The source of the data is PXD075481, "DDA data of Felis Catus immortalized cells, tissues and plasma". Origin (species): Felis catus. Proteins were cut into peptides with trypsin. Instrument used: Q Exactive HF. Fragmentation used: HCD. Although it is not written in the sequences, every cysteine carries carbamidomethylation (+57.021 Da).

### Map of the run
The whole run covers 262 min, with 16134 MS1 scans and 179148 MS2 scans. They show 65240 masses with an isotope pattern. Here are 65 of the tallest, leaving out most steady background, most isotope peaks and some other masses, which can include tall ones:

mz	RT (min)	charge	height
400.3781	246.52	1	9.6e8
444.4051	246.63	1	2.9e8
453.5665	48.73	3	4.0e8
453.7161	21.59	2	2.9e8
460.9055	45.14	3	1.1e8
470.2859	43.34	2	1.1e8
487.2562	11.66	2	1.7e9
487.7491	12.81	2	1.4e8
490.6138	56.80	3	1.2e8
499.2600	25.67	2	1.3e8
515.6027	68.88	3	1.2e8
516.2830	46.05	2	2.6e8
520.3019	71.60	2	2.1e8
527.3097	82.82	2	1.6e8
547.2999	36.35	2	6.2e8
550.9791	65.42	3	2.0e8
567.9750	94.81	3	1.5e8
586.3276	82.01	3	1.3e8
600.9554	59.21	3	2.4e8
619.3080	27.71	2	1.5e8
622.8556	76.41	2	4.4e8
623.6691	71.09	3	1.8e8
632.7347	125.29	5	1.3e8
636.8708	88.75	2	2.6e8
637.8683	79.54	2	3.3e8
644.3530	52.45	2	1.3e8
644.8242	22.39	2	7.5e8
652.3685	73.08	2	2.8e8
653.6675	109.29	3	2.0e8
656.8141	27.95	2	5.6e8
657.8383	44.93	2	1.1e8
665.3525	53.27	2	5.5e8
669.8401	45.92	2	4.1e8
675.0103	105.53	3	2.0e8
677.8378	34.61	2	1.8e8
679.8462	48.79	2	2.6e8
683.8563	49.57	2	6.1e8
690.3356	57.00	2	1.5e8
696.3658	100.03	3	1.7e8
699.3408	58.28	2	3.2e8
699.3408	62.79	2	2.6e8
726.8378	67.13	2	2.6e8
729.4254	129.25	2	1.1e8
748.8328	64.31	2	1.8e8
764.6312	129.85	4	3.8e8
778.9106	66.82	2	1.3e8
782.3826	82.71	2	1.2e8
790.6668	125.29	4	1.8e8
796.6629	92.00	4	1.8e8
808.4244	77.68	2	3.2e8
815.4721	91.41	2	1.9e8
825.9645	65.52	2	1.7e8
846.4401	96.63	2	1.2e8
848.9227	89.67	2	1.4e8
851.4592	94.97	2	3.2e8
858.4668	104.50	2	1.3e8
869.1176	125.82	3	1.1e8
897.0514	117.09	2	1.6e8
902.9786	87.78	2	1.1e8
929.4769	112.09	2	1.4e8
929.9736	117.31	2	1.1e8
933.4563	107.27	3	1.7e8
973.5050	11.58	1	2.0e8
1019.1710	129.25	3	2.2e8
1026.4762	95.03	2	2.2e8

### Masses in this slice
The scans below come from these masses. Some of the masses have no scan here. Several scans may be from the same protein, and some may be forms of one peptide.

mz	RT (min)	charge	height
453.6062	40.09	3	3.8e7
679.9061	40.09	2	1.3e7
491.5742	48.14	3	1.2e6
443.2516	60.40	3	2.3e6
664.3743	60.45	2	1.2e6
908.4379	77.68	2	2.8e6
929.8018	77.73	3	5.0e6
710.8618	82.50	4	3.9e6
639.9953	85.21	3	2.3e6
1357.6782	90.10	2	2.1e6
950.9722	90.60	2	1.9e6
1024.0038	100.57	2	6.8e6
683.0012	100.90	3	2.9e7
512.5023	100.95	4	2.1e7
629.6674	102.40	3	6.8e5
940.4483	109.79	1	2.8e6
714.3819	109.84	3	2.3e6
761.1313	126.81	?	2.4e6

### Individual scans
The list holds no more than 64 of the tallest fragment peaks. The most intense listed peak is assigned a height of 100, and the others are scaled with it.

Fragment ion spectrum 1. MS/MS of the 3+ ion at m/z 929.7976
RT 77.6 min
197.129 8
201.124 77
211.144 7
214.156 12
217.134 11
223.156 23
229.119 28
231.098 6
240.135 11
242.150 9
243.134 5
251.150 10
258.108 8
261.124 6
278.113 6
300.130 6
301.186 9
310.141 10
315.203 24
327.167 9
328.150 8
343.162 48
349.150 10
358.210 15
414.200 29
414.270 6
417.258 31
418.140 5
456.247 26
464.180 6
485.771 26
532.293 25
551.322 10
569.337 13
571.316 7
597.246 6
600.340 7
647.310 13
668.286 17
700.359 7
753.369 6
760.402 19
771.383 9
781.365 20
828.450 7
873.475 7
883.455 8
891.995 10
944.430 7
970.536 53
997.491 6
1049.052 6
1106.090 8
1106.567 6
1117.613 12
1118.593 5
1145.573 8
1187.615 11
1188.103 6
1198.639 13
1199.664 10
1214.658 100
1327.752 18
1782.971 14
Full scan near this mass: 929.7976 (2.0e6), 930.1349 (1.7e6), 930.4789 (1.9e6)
What each peak is:
- a2, 201.124
- internal LP, 211.144
- b2, 229.119
- internal TE, 231.098
- internal QE, 258.108
- internal YN, 278.113
- internal NGQ, 300.130
- internal EPT-H2O, 310.141
- internal EPT, 328.150
- b3, 343.162
- internal NAY, 349.150
- b4, 414.200
- y3, 417.258
- internal PTEK, 456.247
- y8²⁺, 485.771
- y4, 532.293
- y5, 647.310
- y6, 760.402
- y7, 873.475
- y15²⁺, 891.995
- y8, 970.536
- y18²⁺, 1049.052
- y19²⁺, 1106.090
- y9, 1117.613
- y20²⁺, 1187.615
- y10, 1214.658
- y11, 1327.752
- y15, 1782.971
Best hit: DINAYNGQEPTEKLPFPIIDDKNR
Assignment confidence: secure, 99%
Probably co-isolated: HIDCAAIYGNETEIGEALKENVGPGK (3+), giving b2 251.150, y3 301.186, y4 358.210, b5 597.246, b6 668.286, b7 781.365, b8 944.430, y12 1198.639

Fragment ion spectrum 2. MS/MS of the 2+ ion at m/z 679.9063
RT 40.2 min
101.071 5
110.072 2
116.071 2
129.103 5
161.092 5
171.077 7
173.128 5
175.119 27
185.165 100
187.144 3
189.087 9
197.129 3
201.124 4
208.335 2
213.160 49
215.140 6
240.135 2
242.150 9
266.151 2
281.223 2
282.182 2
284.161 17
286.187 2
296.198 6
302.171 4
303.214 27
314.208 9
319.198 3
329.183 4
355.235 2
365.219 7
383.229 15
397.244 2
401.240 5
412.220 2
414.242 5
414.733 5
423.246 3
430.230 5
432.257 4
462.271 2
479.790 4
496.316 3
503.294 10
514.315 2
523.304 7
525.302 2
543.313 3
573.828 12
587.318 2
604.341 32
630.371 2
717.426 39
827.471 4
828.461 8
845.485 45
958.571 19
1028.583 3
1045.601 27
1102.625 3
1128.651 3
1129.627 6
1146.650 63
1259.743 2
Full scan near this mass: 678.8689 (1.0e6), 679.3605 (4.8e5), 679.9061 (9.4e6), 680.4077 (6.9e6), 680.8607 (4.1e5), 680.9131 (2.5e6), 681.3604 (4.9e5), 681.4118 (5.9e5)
What each peak is:
- immonium Q, 101.071
- internal TS-CO, 161.092
- internal TS-H2O, 171.077
- internal SL-CO, 173.128
- y1, 175.119
- a2, 185.165
- internal IT-CO, 187.144
- internal TS, 189.087
- internal IT-H2O, 197.129
- internal SL, 201.124
- b2, 213.160
- internal IT, 215.140
- internal LQ, 242.150
- internal ITS-H2O, 284.161
- y2-NH3, 286.187
- b3-H2O, 296.198
- internal ITS, 302.171
- y2, 303.214
- b3, 314.208
- internal SLQ, 329.183
- internal LQL, 355.235
- b4-H2O, 383.229
- b4, 401.240
- y7-NH3²⁺, 414.733
- y7²⁺, 423.246
- internal TSLQ, 430.230
- y3, 432.257
- y8²⁺, 479.790
- b5-H2O, 496.316
- y4, 503.294
- y9²⁺, 523.304
- y10²⁺, 573.828
- y5-NH3, 587.318
- y5, 604.341
- y11²⁺, 630.371
- y6, 717.426
- y7-H2O, 827.471
- y7-NH3, 828.461
- y7, 845.485
- y8, 958.571
- y9-NH3, 1028.583
- y9, 1045.601
- y10-NH3, 1129.627
- y10, 1146.650
- y11, 1259.743
Best hit: VITSLQLTAEKR
Assignment confidence: secure, 99%

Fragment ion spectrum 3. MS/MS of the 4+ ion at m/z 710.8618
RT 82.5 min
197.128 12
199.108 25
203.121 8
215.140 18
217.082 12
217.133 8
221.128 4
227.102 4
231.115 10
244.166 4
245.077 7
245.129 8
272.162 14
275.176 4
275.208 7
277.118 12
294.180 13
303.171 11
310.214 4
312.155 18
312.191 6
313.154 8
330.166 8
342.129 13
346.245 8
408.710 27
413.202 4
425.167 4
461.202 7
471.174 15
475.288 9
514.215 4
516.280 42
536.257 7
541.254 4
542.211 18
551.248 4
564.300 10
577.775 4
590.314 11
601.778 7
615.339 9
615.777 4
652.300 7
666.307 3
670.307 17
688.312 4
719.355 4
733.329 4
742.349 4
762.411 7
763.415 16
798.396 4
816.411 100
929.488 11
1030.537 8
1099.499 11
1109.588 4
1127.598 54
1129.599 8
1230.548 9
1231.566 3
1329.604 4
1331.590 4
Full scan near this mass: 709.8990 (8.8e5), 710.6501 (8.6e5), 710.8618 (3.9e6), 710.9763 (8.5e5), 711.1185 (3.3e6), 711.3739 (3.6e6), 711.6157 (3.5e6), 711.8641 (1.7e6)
What each peak is:
- a3, 244.166
- b3, 272.162
- y2, 275.208
- internal LPT-H2O, 294.180
- internal VLP, 310.214
- internal PVD, 312.155
- internal LPT, 312.191
- internal PED, 342.129
- y3, 346.245
- y7²⁺, 408.710
- internal TPVD, 413.202
- internal PEDE, 471.174
- y4, 475.288
- internal PEDEA, 542.211
- y10²⁺, 564.300
- y5, 590.314
- internal PEDEAK, 670.307
- y6, 719.355
- b14-H2O²⁺, 742.349
- y7-H2O, 798.396
- y7, 816.411
- y8, 929.488
- y9, 1030.537
- y10-H2O, 1109.588
- y10, 1127.598
Best hit: VATPVDWKDGDSVMVLPTIPEDEAKK
Assignment confidence: probable, 90%

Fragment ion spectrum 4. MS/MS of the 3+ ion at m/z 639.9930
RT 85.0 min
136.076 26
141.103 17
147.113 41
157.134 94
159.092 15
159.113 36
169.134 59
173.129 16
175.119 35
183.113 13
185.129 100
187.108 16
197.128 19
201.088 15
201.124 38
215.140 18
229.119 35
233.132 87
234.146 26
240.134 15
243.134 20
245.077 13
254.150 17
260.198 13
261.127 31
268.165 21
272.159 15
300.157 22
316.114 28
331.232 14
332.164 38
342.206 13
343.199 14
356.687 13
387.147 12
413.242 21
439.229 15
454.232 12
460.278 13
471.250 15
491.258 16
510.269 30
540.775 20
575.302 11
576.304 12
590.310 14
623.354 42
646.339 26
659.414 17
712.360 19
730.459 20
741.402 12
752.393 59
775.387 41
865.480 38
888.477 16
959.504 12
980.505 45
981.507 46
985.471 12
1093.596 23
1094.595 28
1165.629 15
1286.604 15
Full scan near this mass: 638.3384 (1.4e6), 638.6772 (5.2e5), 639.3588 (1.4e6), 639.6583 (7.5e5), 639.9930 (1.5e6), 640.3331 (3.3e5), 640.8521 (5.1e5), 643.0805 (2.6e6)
What each peak is:
- y1, 147.113
- immonium W, 159.092
- b2-CH4SO, 197.128
- a2, 233.132
- y2, 234.146
- b2, 261.127
- b3-CH4SO, 268.165
- b3, 332.164
- y4, 491.258
- y6, 741.402
- y8, 985.471
- y11, 1286.604
Best hit: M(ox)IALSVDSVEDHLAWSK via the M+1 peak
Assignment confidence: favoured, 80%
Other contenders: something else [outside chance, 20%]

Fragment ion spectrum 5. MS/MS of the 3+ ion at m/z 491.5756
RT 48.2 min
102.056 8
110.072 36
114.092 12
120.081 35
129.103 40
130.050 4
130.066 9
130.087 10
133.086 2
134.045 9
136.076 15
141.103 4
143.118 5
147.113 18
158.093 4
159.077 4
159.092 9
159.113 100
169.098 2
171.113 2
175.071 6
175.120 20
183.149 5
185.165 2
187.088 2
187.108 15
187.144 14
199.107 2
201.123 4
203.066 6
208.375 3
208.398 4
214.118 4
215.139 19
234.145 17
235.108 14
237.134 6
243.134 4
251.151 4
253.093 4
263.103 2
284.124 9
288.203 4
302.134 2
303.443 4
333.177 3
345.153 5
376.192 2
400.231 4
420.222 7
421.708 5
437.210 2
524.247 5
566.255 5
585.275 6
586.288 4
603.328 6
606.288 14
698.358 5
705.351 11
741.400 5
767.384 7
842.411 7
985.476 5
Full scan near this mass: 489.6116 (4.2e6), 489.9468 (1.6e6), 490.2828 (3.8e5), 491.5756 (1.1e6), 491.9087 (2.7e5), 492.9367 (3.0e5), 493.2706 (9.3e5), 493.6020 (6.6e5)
What each peak is:
- immonium E, 102.056
- immonium H, 110.072
- y1-H2O, 129.103
- y1-NH3, 130.087
- y1, 147.113
- immonium W, 159.092
- a2, 159.113
- b2-H2O, 169.098
- b2, 187.108
- y2, 234.145
- b3-H2O, 284.124
- b3, 302.134
- internal AWS, 345.153
- y3, 420.222
- internal DHLA, 437.210
- y10²⁺, 586.288
- y6, 741.400
- y8, 985.476
Best hit: SVDSVEDHLAWSK
Assignment confidence: secure, 99%

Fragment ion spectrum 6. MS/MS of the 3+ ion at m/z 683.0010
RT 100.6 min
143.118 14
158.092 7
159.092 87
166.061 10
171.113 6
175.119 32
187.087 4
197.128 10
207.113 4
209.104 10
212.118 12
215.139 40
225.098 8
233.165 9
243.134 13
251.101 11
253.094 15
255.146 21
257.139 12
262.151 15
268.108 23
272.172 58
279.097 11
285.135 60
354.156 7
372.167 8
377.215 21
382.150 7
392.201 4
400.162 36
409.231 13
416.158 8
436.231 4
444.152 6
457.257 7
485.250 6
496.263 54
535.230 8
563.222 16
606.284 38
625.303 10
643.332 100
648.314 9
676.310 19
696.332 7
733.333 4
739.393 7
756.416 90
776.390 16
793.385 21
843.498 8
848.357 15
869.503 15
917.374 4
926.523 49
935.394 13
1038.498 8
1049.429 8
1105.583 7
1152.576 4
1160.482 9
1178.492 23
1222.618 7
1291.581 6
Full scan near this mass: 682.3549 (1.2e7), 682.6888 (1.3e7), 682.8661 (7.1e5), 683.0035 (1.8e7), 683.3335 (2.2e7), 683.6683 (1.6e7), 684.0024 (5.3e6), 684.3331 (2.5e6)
What each peak is:
- internal LG-CO, 143.118
- y1-NH3, 158.092
- immonium W, 159.092
- internal LG, 171.113
- y1, 175.119
- internal SH, 225.098
- internal DY-CO, 251.101
- internal HD, 253.094
- y2-NH3, 255.146
- a2, 257.139
- y2, 272.172
- internal DY, 279.097
- b2, 285.135
- a3, 372.167
- b3-H2O, 382.150
- y3-NH3, 392.201
- b3, 400.162
- y3, 409.231
- internal HDY, 416.158
- internal LFSH, 485.250
- y4, 496.263
- a4, 535.230
- b4, 563.222
- y5, 643.332
- a5, 648.314
- b5, 676.310
- b6, 733.333
- y6-NH3, 739.393
- y6, 756.416
- b7, 848.357
- y7, 869.503
- b8-H2O, 917.374
- y8, 926.523
- b8, 935.394
- b10-H2O, 1160.482
- b10, 1178.492
- b11, 1291.581
Best hit: FHDYLGDSWGILFSHPR
Assignment confidence: secure, 99%

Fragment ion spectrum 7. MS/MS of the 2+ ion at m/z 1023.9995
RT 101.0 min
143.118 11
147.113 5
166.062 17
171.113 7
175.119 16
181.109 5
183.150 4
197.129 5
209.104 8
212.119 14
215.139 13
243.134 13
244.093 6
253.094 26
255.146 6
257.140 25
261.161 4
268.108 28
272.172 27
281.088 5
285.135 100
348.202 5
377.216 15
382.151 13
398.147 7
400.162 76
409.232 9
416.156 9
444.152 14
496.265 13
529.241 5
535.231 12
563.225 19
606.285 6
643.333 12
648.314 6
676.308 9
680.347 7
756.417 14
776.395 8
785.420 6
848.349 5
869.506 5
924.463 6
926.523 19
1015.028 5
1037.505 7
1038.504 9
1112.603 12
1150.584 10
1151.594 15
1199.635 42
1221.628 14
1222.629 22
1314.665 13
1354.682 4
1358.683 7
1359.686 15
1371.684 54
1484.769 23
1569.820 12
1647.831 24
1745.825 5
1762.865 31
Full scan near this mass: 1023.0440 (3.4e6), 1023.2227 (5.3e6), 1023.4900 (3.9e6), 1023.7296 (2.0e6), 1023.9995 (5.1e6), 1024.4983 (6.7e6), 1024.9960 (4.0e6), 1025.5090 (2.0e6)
Same neutral mass as scan 6, at another charge and at about the same time. Shared peaks include scan 6's y1, y2, y3, y4, y5, y6, y7 and y8.
What each peak is:
- internal LG-CO, 143.118
- internal LG, 171.113
- y1, 175.119
- internal HD, 253.094
- y2-NH3, 255.146
- a2, 257.140
- internal LF, 261.161
- y2, 272.172
- b2, 285.135
- b3-H2O, 382.151
- b3, 400.162
- y3, 409.232
- internal HDY, 416.156
- y4, 496.265
- internal HDYL, 529.241
- a4, 535.231
- b4, 563.225
- y5, 643.333
- a5, 648.314
- b5, 676.308
- y6, 756.417
- y7, 869.506
- y8, 926.523
- y9, 1112.603
- y10, 1199.635
- y11, 1314.665
- y12, 1371.684
- y13, 1484.769
- y14, 1647.831
- y15-NH3, 1745.825
- y15, 1762.865
Best hit: FHDYLGDSWGILFSHPR
Assignment confidence: secure, 99%
Probably co-isolated: ELFSPLHALNFGIGGDTTR (2+), giving b2 243.134, y3 377.216, y6 606.285, y8 776.395, y10 1037.505, y11 1150.584, y12 1221.628, y13 1358.683

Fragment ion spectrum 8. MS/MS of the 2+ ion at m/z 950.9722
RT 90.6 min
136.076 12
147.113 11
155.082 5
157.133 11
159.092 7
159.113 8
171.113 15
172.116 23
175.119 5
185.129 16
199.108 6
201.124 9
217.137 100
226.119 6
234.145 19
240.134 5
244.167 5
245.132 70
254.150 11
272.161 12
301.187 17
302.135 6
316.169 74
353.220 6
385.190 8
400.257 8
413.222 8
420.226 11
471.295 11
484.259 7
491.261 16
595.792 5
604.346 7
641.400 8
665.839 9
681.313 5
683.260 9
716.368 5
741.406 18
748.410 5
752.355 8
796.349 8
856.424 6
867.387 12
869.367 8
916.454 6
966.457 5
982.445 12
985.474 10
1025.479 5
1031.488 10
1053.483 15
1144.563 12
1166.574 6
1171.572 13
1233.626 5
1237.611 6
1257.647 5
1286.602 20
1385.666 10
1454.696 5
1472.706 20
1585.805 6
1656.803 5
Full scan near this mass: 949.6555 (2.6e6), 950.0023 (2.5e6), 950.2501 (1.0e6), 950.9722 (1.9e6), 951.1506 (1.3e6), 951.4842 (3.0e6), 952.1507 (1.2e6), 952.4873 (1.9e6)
Relative to scan 5, the neutral mass is about 428.22 Da heavier. The peaks in common include scan 5's y1, y2, y3, y6 and y8.
What each peak is:
- y1, 147.113
- internal IA-CO, 157.133
- immonium W, 159.092
- internal IA, 185.129
- internal LS, 201.124
- a2, 217.137
- y2, 234.145
- b2, 245.132
- internal ALS-H2O, 254.150
- internal ALS, 272.161
- internal SVD, 302.135
- b3, 316.169
- y3, 420.226
- y4, 491.261
- y5, 604.346
- y6, 741.406
- y7, 856.424
- y8, 985.474
- y10, 1171.572
- y11, 1286.602
- y12, 1385.666
- y13-H2O, 1454.696
- y13, 1472.706
Best hit: MIALSVDSVEDHLAWSK
Assignment confidence: secure, 99%

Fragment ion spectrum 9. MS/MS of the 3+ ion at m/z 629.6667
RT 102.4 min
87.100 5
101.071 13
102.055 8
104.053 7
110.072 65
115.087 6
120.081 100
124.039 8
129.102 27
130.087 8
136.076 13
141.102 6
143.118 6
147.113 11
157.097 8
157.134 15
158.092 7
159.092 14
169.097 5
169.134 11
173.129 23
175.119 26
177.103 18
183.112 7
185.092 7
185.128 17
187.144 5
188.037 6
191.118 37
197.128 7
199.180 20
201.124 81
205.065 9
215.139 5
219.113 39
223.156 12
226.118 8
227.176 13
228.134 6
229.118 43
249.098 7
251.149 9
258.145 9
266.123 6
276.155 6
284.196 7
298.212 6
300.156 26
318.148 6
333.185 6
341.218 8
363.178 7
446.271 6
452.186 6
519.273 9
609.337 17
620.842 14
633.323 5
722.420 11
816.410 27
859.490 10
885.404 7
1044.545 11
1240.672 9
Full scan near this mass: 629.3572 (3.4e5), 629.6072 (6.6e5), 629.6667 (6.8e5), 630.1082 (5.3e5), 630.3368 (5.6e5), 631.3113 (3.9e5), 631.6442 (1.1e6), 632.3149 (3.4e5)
What each peak is:
- immonium E, 102.055
- immonium M, 104.053
- y1-H2O, 129.102
- y1-NH3, 130.087
- y1, 147.113
- a2, 201.124
- b2, 229.118
- y2-H2O, 258.145
- y2, 276.155
- internal LLG, 284.196
- internal LAI, 298.212
- b3, 300.156
- internal LGM(ox), 318.148
- y4, 519.273
- y7, 816.410
Best hit: DLAILLGM(ox)LDPAEKDEK
Assignment confidence: probable, 90%

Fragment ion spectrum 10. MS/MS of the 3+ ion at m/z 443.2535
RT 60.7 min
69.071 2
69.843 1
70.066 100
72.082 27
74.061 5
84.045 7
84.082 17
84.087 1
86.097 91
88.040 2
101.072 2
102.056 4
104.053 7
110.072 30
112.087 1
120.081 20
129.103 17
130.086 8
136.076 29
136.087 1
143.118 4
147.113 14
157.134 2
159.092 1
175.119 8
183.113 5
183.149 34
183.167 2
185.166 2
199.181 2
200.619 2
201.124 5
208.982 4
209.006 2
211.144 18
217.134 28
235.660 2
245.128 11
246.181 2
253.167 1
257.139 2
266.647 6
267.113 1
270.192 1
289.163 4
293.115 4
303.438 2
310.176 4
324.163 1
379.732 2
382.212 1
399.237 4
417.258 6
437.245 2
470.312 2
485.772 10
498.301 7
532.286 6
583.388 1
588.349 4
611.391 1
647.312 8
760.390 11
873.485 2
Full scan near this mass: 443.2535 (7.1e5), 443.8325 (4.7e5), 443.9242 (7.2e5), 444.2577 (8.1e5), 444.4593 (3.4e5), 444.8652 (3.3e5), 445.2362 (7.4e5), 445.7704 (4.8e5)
Compared with scan 1, the neutral mass is about 1459.63 Da lighter. Recurring here: scan 1's y3, y4, y5, y6, y7 and y8²⁺.
What each peak is:
- immonium P, 70.066
- immonium K-NH3, 84.082
- immonium L/I, 86.097
- immonium D, 88.040
- immonium R-NH3, 112.087
- immonium F, 120.081
- y1, 175.119
- a2, 183.149
- y3-NH3²⁺, 200.619
- b2, 211.144
- internal PF-CO, 217.134
- internal PF, 245.128
- y4²⁺, 266.647
- y2, 289.163
- y5²⁺, 324.163
- y3, 417.258
- y7²⁺, 437.245
- y8²⁺, 485.772
- y4, 532.286
- y5, 647.312
- y6, 760.390
- y7, 873.485
Best hit: LPFPIIDDKNR
Assignment confidence: secure, 99%

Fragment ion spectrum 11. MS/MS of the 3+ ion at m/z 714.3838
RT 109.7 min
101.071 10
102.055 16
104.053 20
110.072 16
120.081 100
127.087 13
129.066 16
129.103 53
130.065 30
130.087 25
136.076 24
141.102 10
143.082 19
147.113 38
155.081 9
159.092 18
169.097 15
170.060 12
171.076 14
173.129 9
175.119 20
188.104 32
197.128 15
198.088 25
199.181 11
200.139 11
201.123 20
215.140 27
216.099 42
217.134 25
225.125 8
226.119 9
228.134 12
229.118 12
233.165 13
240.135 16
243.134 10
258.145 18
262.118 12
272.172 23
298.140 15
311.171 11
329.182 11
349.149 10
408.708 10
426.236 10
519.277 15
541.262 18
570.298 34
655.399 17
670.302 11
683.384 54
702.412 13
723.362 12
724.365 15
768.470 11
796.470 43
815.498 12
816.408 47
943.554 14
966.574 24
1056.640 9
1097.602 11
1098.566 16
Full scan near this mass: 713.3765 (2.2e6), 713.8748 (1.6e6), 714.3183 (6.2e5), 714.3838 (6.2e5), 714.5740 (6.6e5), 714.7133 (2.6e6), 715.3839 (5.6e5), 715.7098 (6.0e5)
Compared with scan 9, the neutral mass is about 254.15 Da heavier. Recurring here: that scan's y1, y4 and y7.
What each peak is:
- immonium E, 102.055
- immonium M, 104.053
- y1-H2O, 129.103
- y1-NH3, 130.087
- y1, 147.113
- y2-H2O, 258.145
- internal PAE, 298.140
- internal AEK-H2O, 311.171
- internal AEK, 329.182
- y7²⁺, 408.708
- internal PAEK, 426.236
- y4, 519.277
- internal PAEKD, 541.262
- b5, 570.298
- internal PAEKDE, 670.302
- b6, 683.384
- a7, 768.470
- b7, 796.470
- y7, 816.408
- b9, 966.574
Best hit: NRDLAILLGMLDPAEKDEK
Assignment confidence: probable, 90%

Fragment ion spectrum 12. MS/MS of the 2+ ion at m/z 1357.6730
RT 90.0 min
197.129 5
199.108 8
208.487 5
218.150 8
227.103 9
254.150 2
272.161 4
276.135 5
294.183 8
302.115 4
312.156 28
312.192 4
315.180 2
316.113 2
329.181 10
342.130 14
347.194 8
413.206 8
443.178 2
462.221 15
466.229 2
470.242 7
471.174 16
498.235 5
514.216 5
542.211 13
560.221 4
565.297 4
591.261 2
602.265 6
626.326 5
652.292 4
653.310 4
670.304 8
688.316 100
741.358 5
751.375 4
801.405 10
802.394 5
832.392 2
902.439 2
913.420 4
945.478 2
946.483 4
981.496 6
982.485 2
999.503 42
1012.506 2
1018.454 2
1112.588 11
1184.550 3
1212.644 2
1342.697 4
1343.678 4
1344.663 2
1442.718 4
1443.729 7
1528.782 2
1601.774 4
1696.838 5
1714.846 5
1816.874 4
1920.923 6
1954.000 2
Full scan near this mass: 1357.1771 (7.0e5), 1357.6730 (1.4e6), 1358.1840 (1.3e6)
What each peak is:
- internal PV, 197.129
- internal TP, 199.108
- y2, 218.150
- internal PE, 227.103
- b3-H2O, 254.150
- b3, 272.161
- internal LPT-H2O, 294.183
- internal DW, 302.115
- internal PVD, 312.156
- internal LPT, 312.192
- internal WK, 315.180
- internal DEA, 316.113
- y3-H2O, 329.181
- internal PED, 342.130
- y3, 347.194
- internal TPVD, 413.206
- y4, 462.221
- internal PEDE, 471.174
- internal PVDW, 498.235
- internal PEDEA, 542.211
- b6-H2O, 565.297
- y5, 591.261
- y6-H2O, 670.304
- y6, 688.316
- internal PVDWKD, 741.358
- b7-H2O, 751.375
- y7, 801.405
- y8, 902.439
- y9-H2O, 981.496
- y9-NH3, 982.485
- y9, 999.503
- b9, 1012.506
- y10, 1112.588
- b11, 1184.550
- y12, 1342.697
- y14, 1528.782
- b16-NH3, 1696.838
Best hit: VATPVDWKDGDSVMVLPTIPEDEAK via the M+2 peak
Assignment confidence: secure, 99%

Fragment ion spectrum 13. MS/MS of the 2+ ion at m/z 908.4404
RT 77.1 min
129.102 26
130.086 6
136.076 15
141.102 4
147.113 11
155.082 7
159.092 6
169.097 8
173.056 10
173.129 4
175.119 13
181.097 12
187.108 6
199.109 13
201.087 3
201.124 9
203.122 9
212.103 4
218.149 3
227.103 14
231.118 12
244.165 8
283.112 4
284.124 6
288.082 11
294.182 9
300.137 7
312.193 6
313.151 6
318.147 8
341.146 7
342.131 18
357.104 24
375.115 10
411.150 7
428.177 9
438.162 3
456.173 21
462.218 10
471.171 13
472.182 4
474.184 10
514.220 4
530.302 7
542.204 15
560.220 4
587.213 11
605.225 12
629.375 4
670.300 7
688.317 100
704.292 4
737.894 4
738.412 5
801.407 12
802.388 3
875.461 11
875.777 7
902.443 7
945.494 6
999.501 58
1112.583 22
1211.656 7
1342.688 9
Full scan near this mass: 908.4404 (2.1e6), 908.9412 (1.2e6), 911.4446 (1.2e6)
What each peak is:
- y1-H2O, 129.102
- y1-NH3, 130.086
- y1, 147.113
- internal SV-H2O, 169.097
- b2, 173.056
- internal PT-H2O, 181.097
- internal SV, 187.108
- internal PT, 199.109
- internal EA, 201.087
- y2-NH3, 201.124
- internal VM-CO, 203.122
- y2, 218.149
- internal PE, 227.103
- internal VM, 231.118
- b3, 288.082
- internal LPT-H2O, 294.182
- internal SVM-H2O, 300.137
- internal LPT, 312.193
- internal SVM, 318.147
- internal PED, 342.131
- b4-H2O, 357.104
- b4, 375.115
- b5-H2O, 456.173
- y4, 462.218
- internal PEDE, 471.171
- b5, 474.184
- b6-H2O, 587.213
- b6, 605.225
- y6-H2O, 670.300
- y6, 688.317
- b7, 704.292
- y7, 801.407
- y8, 902.443
- y9, 999.501
- y10, 1112.583
- y11, 1211.656
- y12, 1342.688
Best hit: DGDSVMVLPTIPEDEAK
Assignment confidence: secure, 99%

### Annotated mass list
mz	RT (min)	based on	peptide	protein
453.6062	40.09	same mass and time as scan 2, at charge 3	VITSLQLTAEKR	PRDX6
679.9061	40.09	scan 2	VITSLQLTAEKR	PRDX6
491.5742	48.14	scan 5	SVDSVEDHLAWSK	PRDX6
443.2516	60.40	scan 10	LPFPIIDDKNR	PRDX6
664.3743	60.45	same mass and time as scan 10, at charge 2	LPFPIIDDKNR	PRDX6
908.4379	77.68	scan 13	DGDSVMVLPTIPEDEAK	PRDX6
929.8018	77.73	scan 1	DINAYNGQEPTEKLPFPIIDDKNR	PRDX6
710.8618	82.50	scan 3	VATPVDWKDGDSVMVLPTIPEDEAKK	PRDX6
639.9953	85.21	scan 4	M(ox)IALSVDSVEDHLAWSK via the M+1 peak (uncertain)	PRDX6, if the peptide is right
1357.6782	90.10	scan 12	VATPVDWKDGDSVMVLPTIPEDEAK via the M+2 peak	PRDX6
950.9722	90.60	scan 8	MIALSVDSVEDHLAWSK	PRDX6
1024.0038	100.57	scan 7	FHDYLGDSWGILFSHPR	PRDX6
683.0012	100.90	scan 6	FHDYLGDSWGILFSHPR	PRDX6
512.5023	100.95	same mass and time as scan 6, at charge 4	FHDYLGDSWGILFSHPR	PRDX6
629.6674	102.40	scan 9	DLAILLGM(ox)LDPAEKDEK	PRDX6
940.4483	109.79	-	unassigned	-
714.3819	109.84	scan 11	NRDLAILLGMLDPAEKDEK	PRDX6
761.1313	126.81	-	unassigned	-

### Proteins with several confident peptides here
- Scans 1, 2, 3, 5, 6, 7, 8, 9, 10, 11, 12 and 13: 11 peptides of Peroxiredoxin-6 (PRDX6, A0ABI7WDJ7). These scans cover residues 25-41, 68-125 and 163-200 of its 224 residues. Scan 4 may belong here too.